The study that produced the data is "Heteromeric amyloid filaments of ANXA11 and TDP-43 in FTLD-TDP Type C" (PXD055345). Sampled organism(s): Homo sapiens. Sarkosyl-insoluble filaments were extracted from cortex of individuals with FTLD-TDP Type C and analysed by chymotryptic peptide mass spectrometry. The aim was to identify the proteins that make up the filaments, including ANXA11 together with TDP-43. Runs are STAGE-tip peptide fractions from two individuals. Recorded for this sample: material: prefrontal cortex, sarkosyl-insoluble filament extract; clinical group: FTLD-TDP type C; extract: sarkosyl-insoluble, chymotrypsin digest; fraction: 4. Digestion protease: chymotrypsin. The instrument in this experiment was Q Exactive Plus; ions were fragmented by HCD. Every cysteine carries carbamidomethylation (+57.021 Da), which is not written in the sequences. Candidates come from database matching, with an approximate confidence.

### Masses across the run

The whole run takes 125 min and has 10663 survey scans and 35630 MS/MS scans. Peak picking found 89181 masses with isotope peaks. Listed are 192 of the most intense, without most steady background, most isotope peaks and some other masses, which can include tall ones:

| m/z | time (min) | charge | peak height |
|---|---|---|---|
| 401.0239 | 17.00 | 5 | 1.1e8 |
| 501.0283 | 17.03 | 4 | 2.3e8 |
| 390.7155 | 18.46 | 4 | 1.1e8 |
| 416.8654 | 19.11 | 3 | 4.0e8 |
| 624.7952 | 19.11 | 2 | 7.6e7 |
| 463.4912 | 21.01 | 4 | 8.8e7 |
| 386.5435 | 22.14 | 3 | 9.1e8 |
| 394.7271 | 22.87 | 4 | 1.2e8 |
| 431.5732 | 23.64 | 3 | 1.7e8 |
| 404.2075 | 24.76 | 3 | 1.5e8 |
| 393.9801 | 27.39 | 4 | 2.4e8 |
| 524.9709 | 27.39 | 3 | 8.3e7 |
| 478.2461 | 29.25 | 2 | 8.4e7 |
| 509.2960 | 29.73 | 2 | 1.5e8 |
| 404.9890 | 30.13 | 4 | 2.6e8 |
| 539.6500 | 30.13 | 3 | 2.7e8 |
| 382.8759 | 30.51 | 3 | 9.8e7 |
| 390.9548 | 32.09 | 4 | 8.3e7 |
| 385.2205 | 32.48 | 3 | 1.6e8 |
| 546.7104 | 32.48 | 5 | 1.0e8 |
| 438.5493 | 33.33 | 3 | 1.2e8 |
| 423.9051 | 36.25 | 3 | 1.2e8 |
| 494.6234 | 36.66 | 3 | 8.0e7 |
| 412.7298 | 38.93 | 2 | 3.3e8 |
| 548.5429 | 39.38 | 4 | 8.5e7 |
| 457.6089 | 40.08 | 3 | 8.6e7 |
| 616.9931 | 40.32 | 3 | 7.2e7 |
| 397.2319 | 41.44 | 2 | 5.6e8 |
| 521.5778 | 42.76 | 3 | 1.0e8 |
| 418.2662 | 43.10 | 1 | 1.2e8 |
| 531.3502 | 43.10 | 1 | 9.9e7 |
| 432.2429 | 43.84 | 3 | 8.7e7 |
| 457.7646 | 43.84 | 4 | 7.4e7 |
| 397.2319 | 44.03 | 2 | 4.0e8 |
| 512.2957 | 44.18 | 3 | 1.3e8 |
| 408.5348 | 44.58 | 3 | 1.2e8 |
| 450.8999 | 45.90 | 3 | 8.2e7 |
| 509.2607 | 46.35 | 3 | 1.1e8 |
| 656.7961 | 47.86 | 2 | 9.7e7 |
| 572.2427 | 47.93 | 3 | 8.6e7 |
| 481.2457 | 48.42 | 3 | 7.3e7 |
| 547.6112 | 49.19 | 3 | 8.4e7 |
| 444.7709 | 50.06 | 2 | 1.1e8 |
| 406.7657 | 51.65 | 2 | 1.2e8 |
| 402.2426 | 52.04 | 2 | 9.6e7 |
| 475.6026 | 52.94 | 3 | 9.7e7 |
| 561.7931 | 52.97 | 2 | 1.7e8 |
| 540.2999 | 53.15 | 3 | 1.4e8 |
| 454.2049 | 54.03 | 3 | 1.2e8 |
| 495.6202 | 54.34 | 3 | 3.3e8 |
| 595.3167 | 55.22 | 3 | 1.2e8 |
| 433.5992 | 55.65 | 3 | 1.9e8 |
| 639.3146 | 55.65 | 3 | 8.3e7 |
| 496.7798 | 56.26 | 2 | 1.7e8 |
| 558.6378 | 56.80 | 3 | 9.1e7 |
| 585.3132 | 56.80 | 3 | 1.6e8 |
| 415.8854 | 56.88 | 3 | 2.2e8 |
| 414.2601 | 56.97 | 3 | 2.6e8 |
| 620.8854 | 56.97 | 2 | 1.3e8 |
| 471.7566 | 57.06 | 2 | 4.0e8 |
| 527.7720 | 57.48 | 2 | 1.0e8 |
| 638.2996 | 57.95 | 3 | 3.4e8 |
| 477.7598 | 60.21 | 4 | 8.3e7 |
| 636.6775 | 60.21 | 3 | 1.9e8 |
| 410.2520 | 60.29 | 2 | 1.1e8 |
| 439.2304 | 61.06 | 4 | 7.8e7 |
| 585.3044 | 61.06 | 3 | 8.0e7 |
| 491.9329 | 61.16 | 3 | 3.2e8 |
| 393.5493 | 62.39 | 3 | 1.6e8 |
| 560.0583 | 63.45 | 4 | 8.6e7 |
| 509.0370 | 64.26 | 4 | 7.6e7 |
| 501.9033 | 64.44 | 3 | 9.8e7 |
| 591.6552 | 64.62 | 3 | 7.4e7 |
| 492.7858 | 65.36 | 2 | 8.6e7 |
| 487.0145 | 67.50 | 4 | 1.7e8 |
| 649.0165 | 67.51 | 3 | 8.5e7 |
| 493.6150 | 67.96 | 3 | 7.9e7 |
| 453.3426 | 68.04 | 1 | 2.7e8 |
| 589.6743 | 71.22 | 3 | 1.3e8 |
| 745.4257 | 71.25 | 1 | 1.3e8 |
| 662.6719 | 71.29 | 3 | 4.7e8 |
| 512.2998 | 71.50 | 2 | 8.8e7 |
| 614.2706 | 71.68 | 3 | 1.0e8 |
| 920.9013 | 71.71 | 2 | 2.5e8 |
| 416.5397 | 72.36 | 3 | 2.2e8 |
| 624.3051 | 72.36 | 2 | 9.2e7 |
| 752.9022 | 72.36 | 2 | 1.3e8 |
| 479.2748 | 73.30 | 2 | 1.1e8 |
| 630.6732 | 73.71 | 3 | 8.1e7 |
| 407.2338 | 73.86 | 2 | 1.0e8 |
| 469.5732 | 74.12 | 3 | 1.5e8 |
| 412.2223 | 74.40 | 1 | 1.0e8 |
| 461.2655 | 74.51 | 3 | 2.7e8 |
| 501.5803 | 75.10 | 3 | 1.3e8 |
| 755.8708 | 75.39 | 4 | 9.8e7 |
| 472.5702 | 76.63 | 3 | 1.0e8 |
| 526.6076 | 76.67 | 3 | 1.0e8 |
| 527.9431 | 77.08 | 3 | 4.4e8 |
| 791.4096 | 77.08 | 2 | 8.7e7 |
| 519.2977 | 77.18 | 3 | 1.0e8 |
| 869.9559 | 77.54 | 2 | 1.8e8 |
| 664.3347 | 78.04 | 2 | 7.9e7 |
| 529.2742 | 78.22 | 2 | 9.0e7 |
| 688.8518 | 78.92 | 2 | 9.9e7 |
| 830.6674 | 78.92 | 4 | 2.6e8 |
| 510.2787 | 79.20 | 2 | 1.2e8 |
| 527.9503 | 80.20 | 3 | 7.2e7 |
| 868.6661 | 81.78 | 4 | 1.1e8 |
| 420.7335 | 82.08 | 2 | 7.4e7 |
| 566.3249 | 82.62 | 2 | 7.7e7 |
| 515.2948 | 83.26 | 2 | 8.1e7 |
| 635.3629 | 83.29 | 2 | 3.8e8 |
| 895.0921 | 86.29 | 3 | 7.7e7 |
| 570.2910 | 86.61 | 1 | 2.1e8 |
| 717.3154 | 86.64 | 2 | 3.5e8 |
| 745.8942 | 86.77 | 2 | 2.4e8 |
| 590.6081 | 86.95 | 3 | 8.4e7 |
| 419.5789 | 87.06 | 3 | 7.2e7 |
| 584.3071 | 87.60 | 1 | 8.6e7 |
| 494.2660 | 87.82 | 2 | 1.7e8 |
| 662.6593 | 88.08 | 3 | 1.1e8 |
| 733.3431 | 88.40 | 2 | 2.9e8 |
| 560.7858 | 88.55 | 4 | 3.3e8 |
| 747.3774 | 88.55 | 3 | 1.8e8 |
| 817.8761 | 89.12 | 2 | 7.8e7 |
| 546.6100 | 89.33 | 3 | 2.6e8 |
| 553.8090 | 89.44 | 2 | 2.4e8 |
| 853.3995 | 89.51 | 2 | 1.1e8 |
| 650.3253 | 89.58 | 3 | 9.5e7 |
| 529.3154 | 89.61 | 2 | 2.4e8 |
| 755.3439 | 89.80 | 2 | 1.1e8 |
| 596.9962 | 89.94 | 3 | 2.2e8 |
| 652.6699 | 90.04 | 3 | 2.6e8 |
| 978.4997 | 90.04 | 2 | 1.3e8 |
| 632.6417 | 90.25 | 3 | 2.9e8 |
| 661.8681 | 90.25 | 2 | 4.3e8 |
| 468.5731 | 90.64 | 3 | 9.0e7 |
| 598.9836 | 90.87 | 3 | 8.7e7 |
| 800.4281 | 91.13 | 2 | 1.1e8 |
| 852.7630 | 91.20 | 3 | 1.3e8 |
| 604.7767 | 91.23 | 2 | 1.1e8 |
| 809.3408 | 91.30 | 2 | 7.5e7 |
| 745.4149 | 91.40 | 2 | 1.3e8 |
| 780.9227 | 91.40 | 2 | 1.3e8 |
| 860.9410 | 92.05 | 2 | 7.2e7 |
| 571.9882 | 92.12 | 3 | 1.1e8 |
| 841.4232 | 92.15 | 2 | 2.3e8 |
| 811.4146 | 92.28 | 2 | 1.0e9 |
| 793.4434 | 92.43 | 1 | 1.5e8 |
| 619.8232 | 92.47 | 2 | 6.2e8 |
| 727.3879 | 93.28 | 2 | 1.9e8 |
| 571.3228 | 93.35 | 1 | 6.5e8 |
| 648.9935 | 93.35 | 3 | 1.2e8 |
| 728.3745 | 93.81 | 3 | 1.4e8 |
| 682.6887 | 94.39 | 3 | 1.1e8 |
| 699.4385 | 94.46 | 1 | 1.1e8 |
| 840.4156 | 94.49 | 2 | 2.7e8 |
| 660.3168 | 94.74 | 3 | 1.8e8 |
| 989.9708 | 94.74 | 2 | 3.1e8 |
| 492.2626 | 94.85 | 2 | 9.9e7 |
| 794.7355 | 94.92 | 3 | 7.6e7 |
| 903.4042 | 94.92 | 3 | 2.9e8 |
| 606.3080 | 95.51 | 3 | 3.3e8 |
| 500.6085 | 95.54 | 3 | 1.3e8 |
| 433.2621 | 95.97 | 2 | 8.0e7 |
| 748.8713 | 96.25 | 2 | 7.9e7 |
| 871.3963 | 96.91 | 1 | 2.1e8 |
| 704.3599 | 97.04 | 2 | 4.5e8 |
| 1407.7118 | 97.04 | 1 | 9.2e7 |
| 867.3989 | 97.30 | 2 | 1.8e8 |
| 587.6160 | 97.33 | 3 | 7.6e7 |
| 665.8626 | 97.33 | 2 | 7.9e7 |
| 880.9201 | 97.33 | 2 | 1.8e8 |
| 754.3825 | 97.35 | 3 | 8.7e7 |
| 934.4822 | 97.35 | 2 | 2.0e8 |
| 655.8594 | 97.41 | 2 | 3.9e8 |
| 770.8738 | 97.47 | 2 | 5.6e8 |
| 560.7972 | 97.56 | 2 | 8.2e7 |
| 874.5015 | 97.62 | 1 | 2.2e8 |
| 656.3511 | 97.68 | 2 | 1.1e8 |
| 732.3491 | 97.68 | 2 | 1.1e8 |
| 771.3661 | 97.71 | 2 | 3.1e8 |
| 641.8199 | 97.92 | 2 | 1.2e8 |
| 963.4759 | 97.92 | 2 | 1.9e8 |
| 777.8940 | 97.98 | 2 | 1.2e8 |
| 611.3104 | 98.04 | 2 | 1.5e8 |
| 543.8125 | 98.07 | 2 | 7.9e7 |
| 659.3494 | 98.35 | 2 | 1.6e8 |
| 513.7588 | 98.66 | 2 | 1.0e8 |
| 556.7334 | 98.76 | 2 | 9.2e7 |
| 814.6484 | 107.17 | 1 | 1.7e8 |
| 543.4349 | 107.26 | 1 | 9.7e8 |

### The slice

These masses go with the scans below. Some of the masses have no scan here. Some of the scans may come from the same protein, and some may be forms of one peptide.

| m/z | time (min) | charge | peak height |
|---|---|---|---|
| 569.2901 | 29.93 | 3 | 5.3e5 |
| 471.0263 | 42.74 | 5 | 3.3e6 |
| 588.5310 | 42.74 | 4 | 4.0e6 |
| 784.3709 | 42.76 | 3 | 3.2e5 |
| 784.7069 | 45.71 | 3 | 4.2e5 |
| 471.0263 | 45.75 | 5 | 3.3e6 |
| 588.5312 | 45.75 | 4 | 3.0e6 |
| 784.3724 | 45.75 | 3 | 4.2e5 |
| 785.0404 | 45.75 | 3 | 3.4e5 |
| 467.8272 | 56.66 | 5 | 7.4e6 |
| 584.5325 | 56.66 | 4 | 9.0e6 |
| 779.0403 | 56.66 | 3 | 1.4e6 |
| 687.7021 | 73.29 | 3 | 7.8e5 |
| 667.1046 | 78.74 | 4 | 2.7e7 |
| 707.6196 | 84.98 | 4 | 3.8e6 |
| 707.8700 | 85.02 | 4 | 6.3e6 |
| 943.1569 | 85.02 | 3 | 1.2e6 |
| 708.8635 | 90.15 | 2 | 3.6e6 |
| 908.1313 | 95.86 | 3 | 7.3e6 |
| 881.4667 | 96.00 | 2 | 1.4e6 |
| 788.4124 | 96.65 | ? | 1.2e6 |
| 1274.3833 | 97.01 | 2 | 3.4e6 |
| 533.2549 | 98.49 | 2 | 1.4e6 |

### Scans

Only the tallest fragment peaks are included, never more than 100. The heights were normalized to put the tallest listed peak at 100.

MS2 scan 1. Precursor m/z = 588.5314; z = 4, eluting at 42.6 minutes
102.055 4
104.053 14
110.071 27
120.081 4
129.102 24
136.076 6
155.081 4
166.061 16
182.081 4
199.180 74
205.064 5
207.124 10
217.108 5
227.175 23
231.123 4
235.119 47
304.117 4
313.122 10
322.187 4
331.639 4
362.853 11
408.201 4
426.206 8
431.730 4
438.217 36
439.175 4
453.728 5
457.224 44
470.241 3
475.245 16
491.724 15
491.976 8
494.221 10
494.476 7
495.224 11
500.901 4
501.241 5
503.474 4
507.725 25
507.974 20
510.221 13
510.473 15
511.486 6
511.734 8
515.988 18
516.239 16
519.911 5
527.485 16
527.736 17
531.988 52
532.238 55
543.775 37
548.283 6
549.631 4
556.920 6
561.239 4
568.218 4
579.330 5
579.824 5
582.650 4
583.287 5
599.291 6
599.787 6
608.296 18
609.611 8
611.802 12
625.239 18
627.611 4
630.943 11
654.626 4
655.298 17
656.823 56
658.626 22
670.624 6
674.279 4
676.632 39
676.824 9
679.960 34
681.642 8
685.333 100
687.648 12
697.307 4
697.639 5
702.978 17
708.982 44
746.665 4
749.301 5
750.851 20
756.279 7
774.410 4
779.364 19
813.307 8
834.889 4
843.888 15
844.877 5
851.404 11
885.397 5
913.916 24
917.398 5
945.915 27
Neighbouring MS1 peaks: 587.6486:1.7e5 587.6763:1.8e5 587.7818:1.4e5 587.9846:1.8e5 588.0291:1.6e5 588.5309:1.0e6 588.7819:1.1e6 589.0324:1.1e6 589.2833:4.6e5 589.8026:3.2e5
Peak assignments:
y2: 322.187
y4: 548.283
y7(2+): 431.730
y8(2+): 475.245
y9(2+): 543.775
y9(3+): 362.853
y10(2+): 608.296
y11(2+): 656.823
y11(3+): 438.217
y12(2+): 685.333
y12(3+): 457.224
y13(2+): 750.851
y13(3+): 500.901
y14(2+): 779.364
y14(3+): 519.911
y15(2+): 843.888
y16(2+): 917.398
y17(2+): 945.915
y17(3+): 630.943
y18(3+): 676.632
y18(4+): 507.725
y19(3+): 708.982
y19(4+): 531.988
b2: 227.175
b8: 851.404
b8(2+): 426.206
b9(2+): 491.724
y10-H2O(2+): 599.291
y10-NH3(2+): 599.787
y12-NH3(2+): 676.824
y16-CH4SO(2+): 885.397
y17-CH4SO(2+): 913.916
a2: 199.180
int(GP): 155.081
int(GM(ox)): 205.064
int(PH-CO): 207.124
int(PH): 235.119
int(PHGM(ox)): 439.175
int(PHGM(ox)E): 568.218
int(PHGM(ox)EG): 625.239
Imm-E: 102.055
Imm-M: 104.053
Imm-H: 110.071
Imm-F: 120.081
y18(4+) 13C: 507.974
y19(4+) 13C: 532.238
Match: LLPHGM(ox)EGMGPEHSSARPERF
How sure: near certain
Protein: 2-oxoglutarate dehydrogenase-like, mitochondrial (OGDHL, Q9ULD0) (or a close relative)

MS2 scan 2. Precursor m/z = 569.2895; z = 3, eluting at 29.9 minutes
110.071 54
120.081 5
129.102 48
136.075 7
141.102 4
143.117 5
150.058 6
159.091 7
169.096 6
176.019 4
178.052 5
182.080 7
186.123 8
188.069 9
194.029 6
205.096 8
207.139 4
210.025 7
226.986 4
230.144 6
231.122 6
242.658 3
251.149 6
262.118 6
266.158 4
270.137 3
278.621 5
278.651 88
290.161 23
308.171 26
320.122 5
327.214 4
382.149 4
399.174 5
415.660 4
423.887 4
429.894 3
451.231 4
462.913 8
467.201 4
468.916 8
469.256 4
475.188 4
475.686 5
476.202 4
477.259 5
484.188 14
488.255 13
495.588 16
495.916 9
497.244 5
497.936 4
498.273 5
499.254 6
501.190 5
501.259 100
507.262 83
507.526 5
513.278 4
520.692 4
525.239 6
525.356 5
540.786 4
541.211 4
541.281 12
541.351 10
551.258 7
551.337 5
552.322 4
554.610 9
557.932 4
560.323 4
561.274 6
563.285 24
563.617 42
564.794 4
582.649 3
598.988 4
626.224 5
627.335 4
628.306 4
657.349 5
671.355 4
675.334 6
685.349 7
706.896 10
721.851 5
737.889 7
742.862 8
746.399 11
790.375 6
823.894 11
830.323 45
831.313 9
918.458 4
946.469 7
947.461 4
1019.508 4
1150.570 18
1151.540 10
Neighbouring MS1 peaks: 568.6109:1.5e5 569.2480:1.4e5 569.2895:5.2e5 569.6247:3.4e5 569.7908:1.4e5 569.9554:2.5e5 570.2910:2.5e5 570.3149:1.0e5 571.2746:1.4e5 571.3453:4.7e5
Peak assignments:
y1: 205.096
y2: 320.122
y6: 790.375
y7: 918.458
y8: 1019.508
y9: 1150.570
b5(2+): 278.651
y7-NH3(2+): 451.231
y8-H2O(2+): 501.259
b5-NH3(2+): 270.137
b12-NH3(2+): 685.349
b13-NH3(2+): 742.862
precursor-H2O(3+): 563.285
precursor-NH3(3+): 563.617
Imm-W: 159.091
Match: RGRADMTKNRTVDW
How sure: long shot
Protein: 2-oxoglutarate dehydrogenase-like, mitochondrial (OGDHL, Q9ULD0), if the peptide is right

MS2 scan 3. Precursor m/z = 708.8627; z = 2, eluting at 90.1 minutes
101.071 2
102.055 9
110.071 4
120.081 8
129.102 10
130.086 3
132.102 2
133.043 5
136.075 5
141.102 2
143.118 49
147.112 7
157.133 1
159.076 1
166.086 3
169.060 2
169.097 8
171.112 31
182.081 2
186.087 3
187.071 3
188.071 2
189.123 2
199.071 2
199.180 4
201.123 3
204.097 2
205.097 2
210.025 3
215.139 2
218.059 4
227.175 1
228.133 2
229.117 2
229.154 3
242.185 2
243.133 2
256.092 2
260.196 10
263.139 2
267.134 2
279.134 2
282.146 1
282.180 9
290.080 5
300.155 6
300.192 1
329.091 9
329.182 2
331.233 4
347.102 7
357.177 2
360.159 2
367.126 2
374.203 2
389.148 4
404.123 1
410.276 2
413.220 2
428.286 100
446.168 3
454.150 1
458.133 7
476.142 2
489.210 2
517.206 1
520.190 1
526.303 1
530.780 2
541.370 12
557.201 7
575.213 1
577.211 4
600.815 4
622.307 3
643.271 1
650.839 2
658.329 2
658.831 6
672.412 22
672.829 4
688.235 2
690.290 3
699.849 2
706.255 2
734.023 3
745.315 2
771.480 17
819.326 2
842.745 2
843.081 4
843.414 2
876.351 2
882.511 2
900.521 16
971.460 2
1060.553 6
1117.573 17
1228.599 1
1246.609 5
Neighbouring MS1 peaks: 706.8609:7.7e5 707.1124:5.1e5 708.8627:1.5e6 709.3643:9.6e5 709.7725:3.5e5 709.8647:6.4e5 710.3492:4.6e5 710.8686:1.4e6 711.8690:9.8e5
Peak assignments:
y1: 147.112
y2: 260.196
y3: 331.233
y4: 428.286
y5: 541.370
y6: 672.412
y7: 771.480
y8: 900.521
y9: 1060.553
y9(2+): 530.780
y10: 1117.573
y11: 1246.609
b2: 171.112
b3: 300.155
b4: 357.177
b5: 517.206
b7: 745.315
b8: 876.351
y1-H2O: 129.102
y1-NH3: 130.086
y2-H2O: 242.185
y4-H2O: 410.276
y8-H2O: 882.511
y11-H2O: 1228.599
b3-H2O: 282.146
a2: 143.118
a4: 329.182
a5: 489.210
int(PA-CO): 141.102
int(EG-CO): 159.076
int(EG-H2O): 169.060
int(PA): 169.097
int(EG): 187.071
int(EV-CO): 201.123
int(LE-CO): 215.139
int(GC): 218.059
int(EV): 229.117
int(LE): 243.133
int(IPA): 282.180
int(CE): 290.080
int(EGC-H2O): 329.091
int(EGC): 347.102
int(EVM): 360.159
int(CEV): 389.148
int(MIPA): 413.220
int(GCEV): 446.168
int(EGCE): 476.142
int(CEVM): 520.190
Imm-E: 102.055
Imm-C(cam): 133.043
Match: GLEGCEVMIPALK
How sure: near certain
Protein: 2-oxoglutarate dehydrogenase-like, mitochondrial (OGDHL, Q9ULD0)

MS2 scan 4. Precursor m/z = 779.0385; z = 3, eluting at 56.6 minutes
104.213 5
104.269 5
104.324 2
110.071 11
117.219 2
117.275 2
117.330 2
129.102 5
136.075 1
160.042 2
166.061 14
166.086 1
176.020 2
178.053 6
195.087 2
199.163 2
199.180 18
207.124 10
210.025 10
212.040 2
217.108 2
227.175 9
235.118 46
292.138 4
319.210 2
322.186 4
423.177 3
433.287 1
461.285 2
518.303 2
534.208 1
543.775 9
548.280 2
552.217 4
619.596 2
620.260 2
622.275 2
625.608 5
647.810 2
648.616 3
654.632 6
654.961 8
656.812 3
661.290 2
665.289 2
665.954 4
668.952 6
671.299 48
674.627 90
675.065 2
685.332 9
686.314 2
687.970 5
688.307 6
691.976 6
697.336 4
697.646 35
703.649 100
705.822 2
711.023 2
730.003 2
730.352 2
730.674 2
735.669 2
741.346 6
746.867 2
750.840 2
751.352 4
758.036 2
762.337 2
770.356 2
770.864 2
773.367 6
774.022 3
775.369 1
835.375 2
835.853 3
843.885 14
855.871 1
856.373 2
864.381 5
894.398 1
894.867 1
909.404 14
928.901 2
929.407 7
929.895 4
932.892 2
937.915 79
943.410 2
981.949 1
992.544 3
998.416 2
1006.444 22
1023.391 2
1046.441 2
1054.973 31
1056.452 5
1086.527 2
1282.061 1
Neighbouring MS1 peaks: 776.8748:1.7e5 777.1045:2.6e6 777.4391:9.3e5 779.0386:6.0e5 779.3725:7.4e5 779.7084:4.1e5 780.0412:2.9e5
Compared with scan 1, the neutral mass is about 16.00 Da lighter. Recurring here: scan 1's b2, y2, y4, y9(2+), y12(2+) and y15(2+). Shifted by that mass, divided by the ion's charge: scan 1's y16(2+) to 909.404, y17(2+) to 937.915, y18(3+) to 671.299, y19(3+) to 703.649.
Peak assignments:
y1: 166.086
y2: 322.186
y4: 548.280
y9(2+): 543.775
y12(2+): 685.332
y15(2+): 843.885
y16(2+): 909.404
y17(2+): 937.915
y18(2+): 1006.444
y18(3+): 671.299
y19(2+): 1054.973
y19(3+): 703.649
y20(3+): 741.346
b2: 227.175
b4: 461.285
b5: 518.303
y11-H2O(2+): 647.810
y14-H2O(2+): 770.356
y15-NH3(2+): 835.375
y17-H2O(2+): 928.901
y17-NH3(2+): 929.407
a2: 199.180
precursor-NH3(3+): 773.367
int(PHG): 292.138
int(PHGM): 423.177
int(PHGME): 552.217
Imm-H: 110.071
y14-H2O(2+) 13C: 770.864
Match: LLPHGMEGMGPEHSSARPERF
How sure: near certain
Protein: 2-oxoglutarate dehydrogenase-like, mitochondrial (OGDHL, Q9ULD0) (or a close relative)

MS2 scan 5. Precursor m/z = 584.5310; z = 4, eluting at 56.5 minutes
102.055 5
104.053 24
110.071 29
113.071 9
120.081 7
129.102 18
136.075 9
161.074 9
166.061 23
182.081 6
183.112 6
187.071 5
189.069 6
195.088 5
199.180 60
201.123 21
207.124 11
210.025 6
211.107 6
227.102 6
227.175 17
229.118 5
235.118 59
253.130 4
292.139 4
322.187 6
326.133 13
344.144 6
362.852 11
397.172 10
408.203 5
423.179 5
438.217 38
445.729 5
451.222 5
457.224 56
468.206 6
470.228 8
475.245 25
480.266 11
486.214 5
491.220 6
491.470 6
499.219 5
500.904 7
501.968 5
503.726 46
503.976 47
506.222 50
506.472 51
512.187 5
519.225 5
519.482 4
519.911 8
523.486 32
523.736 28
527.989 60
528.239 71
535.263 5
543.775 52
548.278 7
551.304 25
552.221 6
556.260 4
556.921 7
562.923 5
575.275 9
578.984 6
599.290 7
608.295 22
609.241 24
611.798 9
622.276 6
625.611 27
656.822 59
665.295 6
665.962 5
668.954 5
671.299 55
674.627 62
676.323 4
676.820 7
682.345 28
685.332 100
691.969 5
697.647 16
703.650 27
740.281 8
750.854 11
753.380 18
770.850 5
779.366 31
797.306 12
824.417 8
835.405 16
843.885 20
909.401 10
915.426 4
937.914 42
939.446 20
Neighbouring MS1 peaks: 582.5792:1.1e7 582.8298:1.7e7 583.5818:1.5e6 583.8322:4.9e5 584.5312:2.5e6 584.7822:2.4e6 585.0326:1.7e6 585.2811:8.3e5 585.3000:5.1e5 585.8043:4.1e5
The same neutral mass as scan 4, at another charge and at about the same time. The peaks in common include scan 4's y4, y9(2+), y12(2+), y15(2+), y16(2+), y17(2+), y18(3+) and y19(3+).
Peak assignments:
y2: 322.187
y4: 548.278
y8(2+): 475.245
y9(2+): 543.775
y9(3+): 362.852
y10(2+): 608.295
y11(2+): 656.822
y11(3+): 438.217
y12(2+): 685.332
y12(3+): 457.224
y13(2+): 750.854
y13(3+): 500.904
y14(2+): 779.366
y14(3+): 519.911
y15(2+): 843.885
y15(3+): 562.923
y16(2+): 909.401
y17(2+): 937.914
y17(3+): 625.611
y18(3+): 671.299
y18(4+): 503.726
y19(3+): 703.650
y19(4+): 527.989
y20(4+): 556.260
b2: 227.175
b8: 835.405
y9-NH3(2+): 535.263
y10-H2O(2+): 599.290
y12-H2O(2+): 676.323
y12-NH3(2+): 676.820
y14-NH3(2+): 770.850
a2: 199.180
int(GM-CO): 161.074
int(EG): 187.071
int(GM): 189.069
int(HG): 195.088
int(PH-CO): 207.124
int(PE): 227.102
int(PH): 235.118
int(PHG): 292.139
int(PHGM): 423.179
int(PHGME): 552.221
int(PHGMEG): 609.241
Imm-E: 102.055
Imm-M: 104.053
Imm-H: 110.071
Imm-F: 120.081
y18(4+) 13C: 503.976
y19(4+) 13C: 528.239
Match: LLPHGMEGMGPEHSSARPERF
How sure: near certain
Protein: 2-oxoglutarate dehydrogenase-like, mitochondrial (OGDHL, Q9ULD0) (or a close relative)

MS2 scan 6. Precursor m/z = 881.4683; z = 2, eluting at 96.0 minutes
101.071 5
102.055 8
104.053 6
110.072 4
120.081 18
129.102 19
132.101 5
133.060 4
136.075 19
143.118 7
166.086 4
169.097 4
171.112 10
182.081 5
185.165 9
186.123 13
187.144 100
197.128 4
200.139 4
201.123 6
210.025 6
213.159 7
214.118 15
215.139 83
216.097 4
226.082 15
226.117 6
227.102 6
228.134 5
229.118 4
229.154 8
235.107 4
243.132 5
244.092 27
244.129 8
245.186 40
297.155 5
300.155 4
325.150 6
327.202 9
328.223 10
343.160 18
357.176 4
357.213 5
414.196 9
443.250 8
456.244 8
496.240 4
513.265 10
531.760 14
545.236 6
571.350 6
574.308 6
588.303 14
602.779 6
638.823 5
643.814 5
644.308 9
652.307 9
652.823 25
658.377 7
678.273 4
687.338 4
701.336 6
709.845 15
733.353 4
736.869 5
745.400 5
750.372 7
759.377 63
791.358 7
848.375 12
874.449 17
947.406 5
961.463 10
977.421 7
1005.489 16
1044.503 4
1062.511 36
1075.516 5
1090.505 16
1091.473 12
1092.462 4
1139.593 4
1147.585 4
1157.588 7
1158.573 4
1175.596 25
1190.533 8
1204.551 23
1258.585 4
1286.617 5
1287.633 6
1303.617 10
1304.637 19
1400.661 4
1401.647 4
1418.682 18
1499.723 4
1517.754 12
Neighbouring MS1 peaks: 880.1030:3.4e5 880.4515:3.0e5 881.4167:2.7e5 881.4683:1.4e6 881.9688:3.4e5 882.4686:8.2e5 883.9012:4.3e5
Peak assignments:
y1: 132.101
y2: 245.186
b2: 215.139
b3: 328.223
b4: 443.250
b5: 571.350
b6: 658.377
b8: 874.449
b9: 1005.489
b10: 1062.511
b10(2+): 531.760
b11: 1175.596
b11(2+): 588.303
b12: 1304.637
b12(2+): 652.823
b13: 1418.682
b13(2+): 709.845
b14: 1517.754
b14(2+): 759.377
b2-H2O: 197.128
b10-H2O: 1044.503
b11-H2O: 1157.588
b11-NH3: 1158.573
b12-H2O: 1286.617
b12-H2O(2+): 643.814
b12-NH3(2+): 644.308
b13-H2O: 1400.661
b13-NH3: 1401.647
b13-NH3(2+): 701.336
b14-H2O(2+): 750.372
a2: 187.144
int(GI-CO): 143.118
int(GI): 171.112
int(VI-CO): 185.165
int(NV-CO): 186.123
int(ID-CO): 201.123
int(VI): 213.159
int(NV): 214.118
int(EN-CO): 216.097
int(EN-H2O): 226.082
int(ID): 229.118
int(IE): 243.132
int(EN): 244.092
int(DK): 244.129
int(GIE): 300.155
int(ENV-H2O): 325.150
int(NVI): 327.202
int(ENV): 343.160
int(IEN): 357.176
int(IDK): 357.213
int(GIEN): 414.196
int(IENV): 456.244
Imm-E: 102.055
Imm-M: 104.053
Match: TIIDKSSEMGIENVIL
How sure: near certain
Protein: 2-oxoglutarate dehydrogenase-like, mitochondrial (OGDHL, Q9ULD0)

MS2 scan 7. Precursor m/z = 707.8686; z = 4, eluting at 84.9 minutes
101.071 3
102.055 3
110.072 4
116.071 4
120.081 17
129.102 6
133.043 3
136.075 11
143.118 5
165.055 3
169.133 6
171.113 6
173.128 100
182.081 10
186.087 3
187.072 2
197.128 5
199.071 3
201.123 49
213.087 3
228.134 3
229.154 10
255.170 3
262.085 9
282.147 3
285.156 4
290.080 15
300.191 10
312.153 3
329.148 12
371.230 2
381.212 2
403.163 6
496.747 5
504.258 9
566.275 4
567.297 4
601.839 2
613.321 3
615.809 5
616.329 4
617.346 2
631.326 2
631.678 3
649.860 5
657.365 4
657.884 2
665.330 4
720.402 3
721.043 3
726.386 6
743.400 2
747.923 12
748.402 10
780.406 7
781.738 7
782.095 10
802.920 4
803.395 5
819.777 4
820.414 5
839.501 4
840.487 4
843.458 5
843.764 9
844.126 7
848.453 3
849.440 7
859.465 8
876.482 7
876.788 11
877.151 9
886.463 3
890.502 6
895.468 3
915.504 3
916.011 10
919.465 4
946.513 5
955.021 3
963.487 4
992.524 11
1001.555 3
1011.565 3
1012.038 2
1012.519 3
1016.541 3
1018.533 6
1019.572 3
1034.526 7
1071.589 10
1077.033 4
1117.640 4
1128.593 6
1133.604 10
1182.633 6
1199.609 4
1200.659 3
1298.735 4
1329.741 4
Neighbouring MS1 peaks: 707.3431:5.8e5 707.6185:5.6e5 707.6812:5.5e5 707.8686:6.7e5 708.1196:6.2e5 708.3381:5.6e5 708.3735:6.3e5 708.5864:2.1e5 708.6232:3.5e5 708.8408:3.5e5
Peak assignments:
y1: 182.081
y2: 329.148
y10: 1199.609
y21(3+): 781.738
b2: 201.123
b3: 300.191
b4: 371.230
a2: 173.128
int(VAN): 285.156
int(VDP): 312.153
Imm-Q: 101.071
Imm-E: 102.055
Imm-H: 110.072
Imm-F: 120.081
Imm-Y: 136.075
Match: SLVANPSHLEAVDPVVQGKTKAEQFY with an M+1 precursor
How sure: toss-up
Other contenders: SLVAN(deam)PSHLEAVDPVVQGKTKAEQFY - long shot
Protein: 2-oxoglutarate dehydrogenase-like, mitochondrial (OGDHL, Q9ULD0), if the peptide is right

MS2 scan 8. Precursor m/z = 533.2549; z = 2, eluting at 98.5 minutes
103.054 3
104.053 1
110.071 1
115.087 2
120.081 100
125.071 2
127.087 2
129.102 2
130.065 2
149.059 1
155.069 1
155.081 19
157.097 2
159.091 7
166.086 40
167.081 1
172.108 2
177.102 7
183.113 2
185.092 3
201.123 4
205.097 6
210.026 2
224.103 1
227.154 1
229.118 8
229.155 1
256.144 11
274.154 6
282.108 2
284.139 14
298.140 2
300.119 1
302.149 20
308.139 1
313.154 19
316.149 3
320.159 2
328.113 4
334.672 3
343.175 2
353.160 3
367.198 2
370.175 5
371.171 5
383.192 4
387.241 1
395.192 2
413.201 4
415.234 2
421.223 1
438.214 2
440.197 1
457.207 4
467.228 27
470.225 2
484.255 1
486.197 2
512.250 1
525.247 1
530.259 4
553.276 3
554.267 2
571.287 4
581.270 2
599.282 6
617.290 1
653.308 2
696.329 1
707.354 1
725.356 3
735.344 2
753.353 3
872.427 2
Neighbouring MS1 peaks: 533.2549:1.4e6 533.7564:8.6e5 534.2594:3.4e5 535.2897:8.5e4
Peak assignments:
y1: 166.086
y2: 313.154
y3: 370.175
y4: 467.228
y5: 653.308
b2: 229.118
b3: 316.149
b4: 413.201
b5: 599.282
b6: 696.329
b7: 753.353
b3-H2O: 298.140
b4-H2O: 395.192
b5-H2O: 581.270
b7-H2O: 735.344
a2: 201.123
a5: 571.287
a7: 725.356
int(PG-CO): 127.087
int(PG): 155.081
int(SP-CO): 157.097
int(SP-H2O): 167.081
int(GF-CO): 177.102
int(SP): 185.092
int(GF): 205.097
int(PW-CO): 256.144
int(DSP-H2O): 282.108
int(PW): 284.139
int(DSP): 300.119
int(PGF): 302.149
int(SPW-H2O): 353.160
int(SPW): 371.171
int(PWPG): 438.214
int(DSPW): 486.197
Imm-F: 120.081
Imm-W: 159.091
Match: LDSPWPGFF
How sure: near certain
Protein: 2-oxoglutarate dehydrogenase-like, mitochondrial (OGDHL, Q9ULD0) (or a close relative)

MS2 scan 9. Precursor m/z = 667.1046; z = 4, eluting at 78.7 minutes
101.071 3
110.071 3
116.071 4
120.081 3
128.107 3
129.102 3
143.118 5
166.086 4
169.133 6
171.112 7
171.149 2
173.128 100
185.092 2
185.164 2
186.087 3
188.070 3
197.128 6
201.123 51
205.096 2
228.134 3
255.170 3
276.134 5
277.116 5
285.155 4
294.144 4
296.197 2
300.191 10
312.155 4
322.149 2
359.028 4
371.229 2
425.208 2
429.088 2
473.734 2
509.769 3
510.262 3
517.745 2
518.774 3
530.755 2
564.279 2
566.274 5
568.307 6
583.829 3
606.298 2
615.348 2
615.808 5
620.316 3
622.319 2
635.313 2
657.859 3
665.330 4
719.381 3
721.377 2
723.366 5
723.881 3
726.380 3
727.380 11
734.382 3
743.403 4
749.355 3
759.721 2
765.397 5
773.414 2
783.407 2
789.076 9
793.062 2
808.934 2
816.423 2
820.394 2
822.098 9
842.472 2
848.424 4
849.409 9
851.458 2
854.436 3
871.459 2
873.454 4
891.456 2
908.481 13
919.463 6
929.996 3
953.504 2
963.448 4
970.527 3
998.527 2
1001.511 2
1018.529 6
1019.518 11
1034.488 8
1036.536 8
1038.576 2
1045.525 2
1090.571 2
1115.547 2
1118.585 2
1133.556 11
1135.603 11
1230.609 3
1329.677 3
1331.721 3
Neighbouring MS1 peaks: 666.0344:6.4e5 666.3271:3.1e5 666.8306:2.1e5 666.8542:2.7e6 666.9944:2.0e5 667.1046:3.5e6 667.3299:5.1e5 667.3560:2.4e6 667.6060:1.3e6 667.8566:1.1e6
Peak assignments:
y1: 166.086
y2: 294.144
y5: 622.319
y6: 723.366
y7: 851.458
y8: 908.481
y9: 1036.536
y9(2+): 518.774
y10: 1135.603
y10(2+): 568.307
y12: 1331.721
y13(2+): 723.881
y14(2+): 773.414
y15(2+): 808.934
y16(2+): 873.454
y17(2+): 929.996
y18(2+): 998.527
y20(2+): 1090.571
y20(3+): 727.380
y22(3+): 789.076
y23(3+): 822.098
b2: 201.123
b3: 300.191
b4: 371.229
b15(2+): 765.397
y2-H2O: 276.134
y2-NH3: 277.116
y8-NH3: 891.456
y9-H2O: 1018.529
y9-NH3: 1019.518
y9-H2O(2+): 509.769
y9-NH3(2+): 510.262
y10-NH3: 1118.585
y12-NH3(2+): 657.859
a2: 173.128
int(VA-CO): 143.118
int(PV-CO): 169.133
int(VA): 171.112
int(PS): 185.092
int(AN): 186.087
int(PV): 197.128
int(VQ): 228.134
int(VAN): 285.155
int(PVV): 296.197
int(VDP): 312.155
int(PSH): 322.149
int(PSHLE): 564.279
int(PSHLEA): 635.313
Imm-Q: 101.071
Imm-H: 110.071
Imm-F: 120.081
Match: SLVANPSHLEAVDPVVQGKTKAEQF with an M+1 precursor
How sure: near certain
Protein: 2-oxoglutarate dehydrogenase-like, mitochondrial (OGDHL, Q9ULD0)

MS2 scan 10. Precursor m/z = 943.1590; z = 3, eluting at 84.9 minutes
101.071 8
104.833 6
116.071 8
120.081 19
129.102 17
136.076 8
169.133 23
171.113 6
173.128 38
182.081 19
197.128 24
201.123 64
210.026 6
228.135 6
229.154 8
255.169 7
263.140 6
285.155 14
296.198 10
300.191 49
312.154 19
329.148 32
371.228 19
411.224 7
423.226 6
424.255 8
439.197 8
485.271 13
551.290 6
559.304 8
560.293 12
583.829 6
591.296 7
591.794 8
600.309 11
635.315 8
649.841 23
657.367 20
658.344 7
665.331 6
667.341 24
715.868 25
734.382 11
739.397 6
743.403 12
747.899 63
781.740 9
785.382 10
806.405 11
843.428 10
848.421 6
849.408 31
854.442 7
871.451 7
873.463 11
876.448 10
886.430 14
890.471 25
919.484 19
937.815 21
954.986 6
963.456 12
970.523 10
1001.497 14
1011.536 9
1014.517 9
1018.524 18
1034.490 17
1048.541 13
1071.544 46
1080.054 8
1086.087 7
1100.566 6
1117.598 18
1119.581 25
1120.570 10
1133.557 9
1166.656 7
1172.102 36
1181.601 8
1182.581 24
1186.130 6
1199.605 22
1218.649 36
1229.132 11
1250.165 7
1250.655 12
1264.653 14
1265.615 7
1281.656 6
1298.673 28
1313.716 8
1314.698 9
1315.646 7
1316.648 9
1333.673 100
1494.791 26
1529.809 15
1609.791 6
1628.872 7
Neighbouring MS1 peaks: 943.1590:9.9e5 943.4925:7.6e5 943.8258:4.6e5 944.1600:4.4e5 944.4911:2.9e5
Peak assignments:
y1: 182.081
y2: 329.148
y6: 785.382
y7: 886.430
y8: 1014.517
y9: 1071.544
y10: 1199.605
y10(2+): 600.309
y11: 1298.673
y11(2+): 649.841
y13: 1494.791
y13(2+): 747.899
y16(2+): 890.471
y17(2+): 954.986
y18(2+): 1011.536
y19(2+): 1080.054
y21(2+): 1172.102
y22(2+): 1229.132
y23(2+): 1264.653
y23(3+): 843.428
y24(3+): 876.448
b2: 201.123
b3: 300.191
b4: 371.228
b5: 485.271
b10: 1048.541
b11: 1119.581
b11(2+): 560.293
b12: 1218.649
b13: 1333.673
b13(2+): 667.341
b14(2+): 715.868
b15: 1529.809
b16: 1628.872
b21(2+): 1086.087
b23(2+): 1186.130
b24(2+): 1250.165
y3-H2O: 439.197
y10-H2O: 1181.601
y10-NH3: 1182.581
y10-H2O(2+): 591.296
y10-NH3(2+): 591.794
y11-NH3: 1281.656
b11-H2O(2+): 551.290
b13-NH3: 1316.648
b25-H2O(2+): 1314.698
a2: 173.128
int(PV-CO): 169.133
int(VA): 171.113
int(PV): 197.128
int(VQ): 228.135
int(VAN): 285.155
int(PVV): 296.198
int(VDP): 312.154
int(VDPV): 411.224
int(PVVQ): 424.255
int(PSHLEA): 635.315
Imm-Q: 101.071
Imm-F: 120.081
Imm-Y: 136.076
Match: SLVANPSHLEAVDPVVQGKTKAEQFY
How sure: near certain
Protein: 2-oxoglutarate dehydrogenase-like, mitochondrial (OGDHL, Q9ULD0)

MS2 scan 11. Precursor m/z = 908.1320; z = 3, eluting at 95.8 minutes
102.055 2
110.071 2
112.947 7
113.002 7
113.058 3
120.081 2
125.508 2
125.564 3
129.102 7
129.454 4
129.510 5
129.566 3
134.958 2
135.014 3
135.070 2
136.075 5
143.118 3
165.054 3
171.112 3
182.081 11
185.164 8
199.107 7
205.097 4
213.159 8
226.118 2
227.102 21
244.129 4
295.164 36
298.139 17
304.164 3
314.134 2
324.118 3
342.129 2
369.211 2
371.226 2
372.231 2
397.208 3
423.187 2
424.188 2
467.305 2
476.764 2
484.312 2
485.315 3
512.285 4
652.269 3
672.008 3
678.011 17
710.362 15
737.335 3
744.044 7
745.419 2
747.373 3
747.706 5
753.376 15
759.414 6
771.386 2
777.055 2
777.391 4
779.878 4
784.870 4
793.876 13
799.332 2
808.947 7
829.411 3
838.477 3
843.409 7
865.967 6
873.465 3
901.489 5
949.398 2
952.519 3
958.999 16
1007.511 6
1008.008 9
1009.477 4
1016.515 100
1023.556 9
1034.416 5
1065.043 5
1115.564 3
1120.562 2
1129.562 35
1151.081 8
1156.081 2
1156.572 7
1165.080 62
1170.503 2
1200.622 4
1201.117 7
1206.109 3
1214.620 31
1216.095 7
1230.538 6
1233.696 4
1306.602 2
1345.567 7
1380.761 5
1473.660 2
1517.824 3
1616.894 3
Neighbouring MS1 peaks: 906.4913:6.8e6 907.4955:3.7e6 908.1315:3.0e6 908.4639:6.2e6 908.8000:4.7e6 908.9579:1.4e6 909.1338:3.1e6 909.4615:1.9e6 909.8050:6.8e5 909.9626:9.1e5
Peak assignments:
y1: 182.081
y2: 295.164
b2: 199.107
b3: 314.134
b8: 838.477
b9: 952.519
b9(2+): 476.764
b10: 1023.556
b10(2+): 512.285
b12: 1233.696
b13: 1380.761
b14: 1517.824
b14(2+): 759.414
b15: 1616.894
b15(2+): 808.947
b16(2+): 865.967
b17(2+): 901.489
b18(2+): 958.999
b19(2+): 1016.515
b20(2+): 1065.043
b21(2+): 1129.562
b22(2+): 1165.080
b23(2+): 1214.620
b19-H2O(2+): 1007.511
b19-NH3(2+): 1008.008
b21-H2O(2+): 1120.562
b22-H2O(2+): 1156.081
b22-NH3(2+): 1156.572
b23-NH3(2+): 1206.109
a2: 171.112
int(VI-CO): 185.164
int(VI): 213.159
int(PE): 227.102
int(PEA): 298.139
int(DPE-H2O): 324.118
int(DPE): 342.129
int(PEAV): 397.208
Imm-E: 102.055
Imm-H: 110.071
Imm-F: 120.081
Imm-Y: 136.075
Match: PTDVARVVNAPIFHVNADDPEAVIY
How sure: near certain
Protein: 2-oxoglutarate dehydrogenase-like, mitochondrial (OGDHL, Q9ULD0)

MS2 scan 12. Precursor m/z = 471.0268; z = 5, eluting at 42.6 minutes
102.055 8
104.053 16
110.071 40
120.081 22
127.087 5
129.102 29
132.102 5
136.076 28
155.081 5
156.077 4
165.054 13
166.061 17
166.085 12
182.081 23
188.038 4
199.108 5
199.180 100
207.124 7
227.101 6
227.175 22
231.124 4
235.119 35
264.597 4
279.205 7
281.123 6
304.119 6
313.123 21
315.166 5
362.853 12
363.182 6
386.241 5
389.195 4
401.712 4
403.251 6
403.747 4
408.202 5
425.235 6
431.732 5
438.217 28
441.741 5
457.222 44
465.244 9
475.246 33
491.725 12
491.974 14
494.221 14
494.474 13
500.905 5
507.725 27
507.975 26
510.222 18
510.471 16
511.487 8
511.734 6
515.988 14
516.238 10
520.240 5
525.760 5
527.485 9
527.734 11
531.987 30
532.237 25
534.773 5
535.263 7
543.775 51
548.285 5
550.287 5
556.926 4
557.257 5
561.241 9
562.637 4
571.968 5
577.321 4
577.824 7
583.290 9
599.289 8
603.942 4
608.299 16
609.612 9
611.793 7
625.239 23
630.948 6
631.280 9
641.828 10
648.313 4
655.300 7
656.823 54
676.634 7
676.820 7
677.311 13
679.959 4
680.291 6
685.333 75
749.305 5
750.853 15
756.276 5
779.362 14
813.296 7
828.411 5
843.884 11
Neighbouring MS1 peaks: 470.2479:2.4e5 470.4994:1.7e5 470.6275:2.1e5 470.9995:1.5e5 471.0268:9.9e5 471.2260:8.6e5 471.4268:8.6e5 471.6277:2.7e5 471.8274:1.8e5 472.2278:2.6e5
Same neutral mass as scan 1, in a different charge state and at about the same time. Recurring here: scan 1's y12(2+), y12(3+), y13(2+), y13(3+), y14(2+), y15(2+), y17(3+) and y18(3+).
Peak assignments:
y1: 166.085
y4: 548.285
y7(2+): 431.732
y8(2+): 475.246
y9(2+): 543.775
y9(3+): 362.853
y10(2+): 608.299
y11(2+): 656.823
y11(3+): 438.217
y12(2+): 685.333
y12(3+): 457.222
y13(2+): 750.853
y13(3+): 500.905
y14(2+): 779.362
y15(2+): 843.884
y17(3+): 630.948
y18(3+): 676.634
b2: 227.175
b9(2+): 491.725
b10(2+): 520.240
b19(3+): 677.311
y9-H2O(2+): 534.773
y9-NH3(2+): 535.263
y10-H2O(2+): 599.289
y11-NH3(2+): 648.313
y12-NH3(2+): 676.820
a2: 199.180
int(GP-CO): 127.087
int(GP): 155.081
int(PE-CO): 199.108
int(PH-CO): 207.124
int(PE): 227.101
int(PH): 235.119
int(PHGM(ox)EG): 625.239
Imm-E: 102.055
Imm-M: 104.053
Imm-H: 110.071
Imm-F: 120.081
y17(3+) 13C: 631.280
Match: LLPHGM(ox)EGMGPEHSSARPERF
How sure: near certain
Protein: 2-oxoglutarate dehydrogenase-like, mitochondrial (OGDHL, Q9ULD0) (or a close relative)

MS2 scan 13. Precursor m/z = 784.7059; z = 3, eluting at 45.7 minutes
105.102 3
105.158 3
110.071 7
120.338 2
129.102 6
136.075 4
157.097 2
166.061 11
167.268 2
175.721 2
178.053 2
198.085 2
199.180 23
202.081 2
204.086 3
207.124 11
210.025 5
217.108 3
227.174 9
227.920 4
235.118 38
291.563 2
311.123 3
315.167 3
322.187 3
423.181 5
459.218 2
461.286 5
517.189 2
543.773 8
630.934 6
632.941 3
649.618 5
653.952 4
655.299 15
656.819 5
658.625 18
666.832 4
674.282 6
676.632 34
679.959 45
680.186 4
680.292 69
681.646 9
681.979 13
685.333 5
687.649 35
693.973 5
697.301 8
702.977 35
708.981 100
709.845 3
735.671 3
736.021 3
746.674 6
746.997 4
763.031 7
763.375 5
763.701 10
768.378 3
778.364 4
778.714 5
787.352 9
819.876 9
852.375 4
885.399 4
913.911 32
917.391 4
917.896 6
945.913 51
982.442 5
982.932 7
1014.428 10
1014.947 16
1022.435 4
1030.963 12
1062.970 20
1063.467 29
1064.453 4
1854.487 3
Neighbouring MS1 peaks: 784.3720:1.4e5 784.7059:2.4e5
Peak assignments:
y2: 322.187
y9(2+): 543.773
y11(2+): 656.819
y12(2+): 685.333
y14(2+): 787.352
y16(2+): 917.391
y17(2+): 945.913
y18(2+): 1014.428
y18(3+): 676.632
y19(2+): 1062.970
y19(3+): 708.981
y20(3+): 746.674
b2: 227.174
b4: 461.286
b9: 982.442
y16-CH4SO(2+): 885.399
y17-CH4SO(2+): 913.911
y19-CH4SO(2+): 1030.963
a2: 199.180
precursor-CH4SO(3+): 763.031
precursor-H2O(3+): 778.364
Imm-H: 110.071
y16(2+) 13C: 917.896
y19(2+) 13C: 1063.467
Match: LLPHGMEGM(ox)GPEHSSARPERF with an M+1 precursor
How sure: very likely
Other contenders: LLPHGM(ox)EGMGPEHSSARPERF with an M+1 precursor - long shot
Protein: 2-oxoglutarate dehydrogenase-like, mitochondrial (OGDHL, Q9ULD0) (or a close relative)

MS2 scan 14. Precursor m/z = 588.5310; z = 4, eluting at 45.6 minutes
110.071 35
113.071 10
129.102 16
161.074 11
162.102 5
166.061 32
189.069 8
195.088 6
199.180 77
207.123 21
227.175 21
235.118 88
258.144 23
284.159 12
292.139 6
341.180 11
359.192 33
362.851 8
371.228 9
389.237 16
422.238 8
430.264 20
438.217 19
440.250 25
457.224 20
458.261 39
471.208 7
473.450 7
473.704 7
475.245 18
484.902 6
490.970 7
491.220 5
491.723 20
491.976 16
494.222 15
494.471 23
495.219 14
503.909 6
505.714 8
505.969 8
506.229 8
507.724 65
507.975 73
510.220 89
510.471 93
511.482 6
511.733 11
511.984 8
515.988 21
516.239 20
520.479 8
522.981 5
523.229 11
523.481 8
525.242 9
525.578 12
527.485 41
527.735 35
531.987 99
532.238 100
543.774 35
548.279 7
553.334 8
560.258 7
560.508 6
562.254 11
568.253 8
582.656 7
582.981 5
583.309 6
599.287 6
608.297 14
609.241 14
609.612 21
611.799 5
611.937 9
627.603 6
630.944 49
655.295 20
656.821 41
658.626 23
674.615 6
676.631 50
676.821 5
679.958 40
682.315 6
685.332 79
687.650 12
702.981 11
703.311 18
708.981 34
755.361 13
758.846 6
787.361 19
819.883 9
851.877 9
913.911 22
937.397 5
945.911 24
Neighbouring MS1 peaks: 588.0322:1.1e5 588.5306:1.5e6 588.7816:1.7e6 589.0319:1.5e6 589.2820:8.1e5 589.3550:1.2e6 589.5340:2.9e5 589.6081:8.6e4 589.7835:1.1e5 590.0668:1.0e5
Same precursor as scan 1, but 3 min later. A modification may sit on another residue here, which would move the fragments between the two sites. Recurring here: scan 1's y12(2+), y12(3+), y17(2+), y17(3+), y18(3+), y18(4+), y19(3+) and y19(4+).
Peak assignments:
y4: 548.279
y8(2+): 475.245
y9(2+): 543.774
y9(3+): 362.851
y10(2+): 608.297
y11(2+): 656.821
y11(3+): 438.217
y12(2+): 685.332
y12(3+): 457.224
y13(2+): 758.846
y14(2+): 787.361
y14(3+): 525.242
y15(2+): 851.877
y15(3+): 568.253
y16(3+): 611.937
y17(2+): 945.911
y17(3+): 630.944
y18(3+): 676.631
y18(4+): 507.724
y19(3+): 708.981
y19(4+): 531.987
y20(4+): 560.258
b2: 227.175
b9(2+): 491.723
y10-H2O(2+): 599.287
y12-NH3(2+): 676.821
y14-CH4SO(2+): 755.361
y15-CH4SO(2+): 819.883
y17-CH4SO(2+): 913.911
y17-NH3(2+): 937.397
a2: 199.180
int(PHG): 292.139
int(PHGMEG): 609.241
Imm-H: 110.071
y18(4+) 13C: 507.975
y14(3+) 13C: 525.578
y19(4+) 13C: 532.238
y20(4+) 13C: 560.508
Match: LLPHGMEGM(ox)GPEHSSARPERF
How sure: near certain
Protein: 2-oxoglutarate dehydrogenase-like, mitochondrial (OGDHL, Q9ULD0) (or a close relative)

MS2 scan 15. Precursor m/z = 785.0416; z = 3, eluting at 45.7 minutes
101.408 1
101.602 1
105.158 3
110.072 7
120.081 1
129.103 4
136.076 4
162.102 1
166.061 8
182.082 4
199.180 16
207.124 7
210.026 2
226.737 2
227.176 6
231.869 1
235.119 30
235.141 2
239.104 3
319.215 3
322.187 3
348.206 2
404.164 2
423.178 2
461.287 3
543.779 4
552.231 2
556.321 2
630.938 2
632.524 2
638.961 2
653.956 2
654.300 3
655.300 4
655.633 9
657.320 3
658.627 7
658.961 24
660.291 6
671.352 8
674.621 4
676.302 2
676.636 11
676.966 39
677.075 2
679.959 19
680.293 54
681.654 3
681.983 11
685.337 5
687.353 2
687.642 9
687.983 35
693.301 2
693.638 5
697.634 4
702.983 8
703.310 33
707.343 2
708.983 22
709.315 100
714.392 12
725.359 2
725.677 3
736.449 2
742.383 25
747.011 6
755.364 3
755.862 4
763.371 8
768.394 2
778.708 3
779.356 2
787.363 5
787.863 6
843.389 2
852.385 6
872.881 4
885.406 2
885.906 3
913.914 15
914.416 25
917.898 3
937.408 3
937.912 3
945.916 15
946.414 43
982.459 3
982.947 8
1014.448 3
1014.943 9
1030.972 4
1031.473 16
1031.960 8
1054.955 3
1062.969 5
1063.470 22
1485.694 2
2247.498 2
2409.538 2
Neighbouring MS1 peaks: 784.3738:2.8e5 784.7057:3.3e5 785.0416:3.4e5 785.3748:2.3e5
Peak assignments:
y2: 322.187
y9(2+): 543.779
y12(2+): 685.337
y14(2+): 787.363
y17(2+): 945.916
y18(2+): 1014.448
y18(3+): 676.636
y19(2+): 1062.969
y19(3+): 708.983
b2: 227.176
b4: 461.287
b9: 982.459
y5-NH3: 687.353
y14-CH4SO(2+): 755.364
y17-CH4SO(2+): 913.914
y17-NH3(2+): 937.408
y19-CH4SO(2+): 1030.972
a2: 199.180
precursor-NH3(3+): 778.708
Imm-H: 110.072
Imm-F: 120.081
y18(3+) 13C: 676.966
y19(3+) 13C: 709.315
y14-CH4SO(2+) 13C: 755.862
y14(2+) 13C: 787.863
y17-CH4SO(2+) 13C: 914.416
y17-NH3(2+) 13C: 937.912
y17(2+) 13C: 946.414
y18(2+) 13C: 1014.943
y19-CH4SO(2+) 13C: 1031.473
y19(2+) 13C: 1063.470
Match: LLPHGMEGM(ox)GPEHSSARPERF with an M+2 precursor
How sure: likely
Other contenders: LLPHGM(ox)EGMGPEHSSARPERF with an M+2 precursor - long shot
Protein: 2-oxoglutarate dehydrogenase-like, mitochondrial (OGDHL, Q9ULD0) (or a close relative)

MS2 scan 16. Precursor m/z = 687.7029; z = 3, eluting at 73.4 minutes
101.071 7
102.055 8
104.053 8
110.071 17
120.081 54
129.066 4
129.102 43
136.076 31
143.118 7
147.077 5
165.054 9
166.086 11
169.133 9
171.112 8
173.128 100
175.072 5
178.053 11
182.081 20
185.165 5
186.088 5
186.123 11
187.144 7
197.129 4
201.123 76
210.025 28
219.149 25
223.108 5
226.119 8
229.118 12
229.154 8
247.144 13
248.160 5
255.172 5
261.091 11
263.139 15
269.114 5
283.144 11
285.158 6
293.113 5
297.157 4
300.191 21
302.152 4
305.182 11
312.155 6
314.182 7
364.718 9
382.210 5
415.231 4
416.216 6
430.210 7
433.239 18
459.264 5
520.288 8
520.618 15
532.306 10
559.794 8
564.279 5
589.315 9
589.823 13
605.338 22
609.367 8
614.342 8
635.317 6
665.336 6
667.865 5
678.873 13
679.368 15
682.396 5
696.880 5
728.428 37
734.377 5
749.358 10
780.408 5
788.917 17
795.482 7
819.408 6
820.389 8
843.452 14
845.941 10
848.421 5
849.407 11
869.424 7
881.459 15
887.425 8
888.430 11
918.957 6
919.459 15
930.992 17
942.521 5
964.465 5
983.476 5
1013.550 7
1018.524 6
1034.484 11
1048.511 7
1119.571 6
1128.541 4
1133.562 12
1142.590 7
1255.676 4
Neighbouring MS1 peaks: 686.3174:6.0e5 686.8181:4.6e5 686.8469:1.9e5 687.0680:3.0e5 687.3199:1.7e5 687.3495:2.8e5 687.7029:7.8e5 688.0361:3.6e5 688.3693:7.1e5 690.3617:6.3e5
Compared with scan 10, the neutral mass is about 766.37 Da lighter. Recurring here: that scan's b2, b3 and b11. Shifted by that mass, divided by the ion's charge: that scan's y9 to 305.182 (y3 here), y10 to 433.239 (y4 here), y11 to 532.306 (y5 here), y13 to 728.428 (y7 here), y13(2+) to 364.718 (y7(2+) here).
Peak assignments:
y2: 248.160
y3: 305.182
y4: 433.239
y5: 532.306
y7: 728.428
y7(2+): 364.718
y8: 843.452
y9: 942.521
y10: 1013.550
y11: 1142.590
y12: 1255.676
y13(2+): 696.880
y15(2+): 788.917
y16(2+): 845.941
y17(2+): 881.459
y18(2+): 930.992
b2: 201.123
b3: 300.191
b11: 1119.571
y1-H2O: 102.055
y4-H2O: 415.231
y4-NH3: 416.216
y6-NH3: 614.342
y15-NH3(2+): 780.408
a2: 173.128
int(VDP): 312.155
int(QGK): 314.182
int(VANP): 382.210
int(PSHLE): 564.279
int(PVVQGK): 609.367
int(PSHLEA): 635.317
Imm-Q: 101.071
Imm-H: 110.071
Match: SLVANPSHLEAVDPVVQGKT
How sure: near certain
Protein: 2-oxoglutarate dehydrogenase-like, mitochondrial (OGDHL, Q9ULD0)

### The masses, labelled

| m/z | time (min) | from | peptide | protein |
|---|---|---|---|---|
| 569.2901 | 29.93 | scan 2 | RGRADMTKNRTVDW (only a guess) | OGDHL, if the peptide is right |
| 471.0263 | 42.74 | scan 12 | LLPHGM(ox)EGMGPEHSSARPERF | OGDHL (or a close relative) |
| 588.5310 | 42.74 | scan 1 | LLPHGM(ox)EGMGPEHSSARPERF | OGDHL (or a close relative) |
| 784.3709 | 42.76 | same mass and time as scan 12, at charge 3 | LLPHGM(ox)EGMGPEHSSARPERF | OGDHL (or a close relative) |
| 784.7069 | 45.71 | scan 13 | LLPHGMEGM(ox)GPEHSSARPERF with an M+1 precursor (site uncertain) | OGDHL (or a close relative) |
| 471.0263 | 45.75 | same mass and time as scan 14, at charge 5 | LLPHGMEGM(ox)GPEHSSARPERF | OGDHL (or a close relative) |
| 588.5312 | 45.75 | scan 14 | LLPHGMEGM(ox)GPEHSSARPERF | OGDHL (or a close relative) |
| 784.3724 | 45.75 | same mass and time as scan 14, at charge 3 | LLPHGMEGM(ox)GPEHSSARPERF | OGDHL (or a close relative) |
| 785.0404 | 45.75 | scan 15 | LLPHGMEGM(ox)GPEHSSARPERF with an M+2 precursor (site uncertain) | OGDHL (or a close relative) |
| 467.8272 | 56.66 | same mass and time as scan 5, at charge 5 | LLPHGMEGMGPEHSSARPERF | OGDHL (or a close relative) |
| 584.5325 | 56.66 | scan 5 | LLPHGMEGMGPEHSSARPERF | OGDHL (or a close relative) |
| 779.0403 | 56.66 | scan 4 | LLPHGMEGMGPEHSSARPERF | OGDHL (or a close relative) |
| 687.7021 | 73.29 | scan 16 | SLVANPSHLEAVDPVVQGKT | OGDHL |
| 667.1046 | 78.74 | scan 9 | SLVANPSHLEAVDPVVQGKTKAEQF with an M+1 precursor | OGDHL |
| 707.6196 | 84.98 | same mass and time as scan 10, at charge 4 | SLVANPSHLEAVDPVVQGKTKAEQFY | OGDHL |
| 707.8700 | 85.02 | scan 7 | SLVANPSHLEAVDPVVQGKTKAEQFY with an M+1 precursor (only a guess) | OGDHL, if the peptide is right |
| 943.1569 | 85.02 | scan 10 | SLVANPSHLEAVDPVVQGKTKAEQFY | OGDHL |
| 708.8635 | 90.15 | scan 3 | GLEGCEVMIPALK | OGDHL |
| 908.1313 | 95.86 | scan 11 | PTDVARVVNAPIFHVNADDPEAVIY | OGDHL |
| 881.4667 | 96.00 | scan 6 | TIIDKSSEMGIENVIL | OGDHL |
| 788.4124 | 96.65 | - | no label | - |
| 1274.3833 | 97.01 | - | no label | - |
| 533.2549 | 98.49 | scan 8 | LDSPWPGFF | OGDHL (or a close relative) |

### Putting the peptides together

- Scans 1, 3, 4, 5, 6, 8, 9, 10, 11, 12, 13, 14, 15 and 16: 8 peptides of 2-oxoglutarate dehydrogenase-like, mitochondrial (OGDHL, Q9ULD0). These scans cover residues 266-294, 356-381, 448-472, 572-580 and 765-785 of its 1010 residues. 2 of the peptides could also come from a close relative. Scans 2 and 7 may belong here too.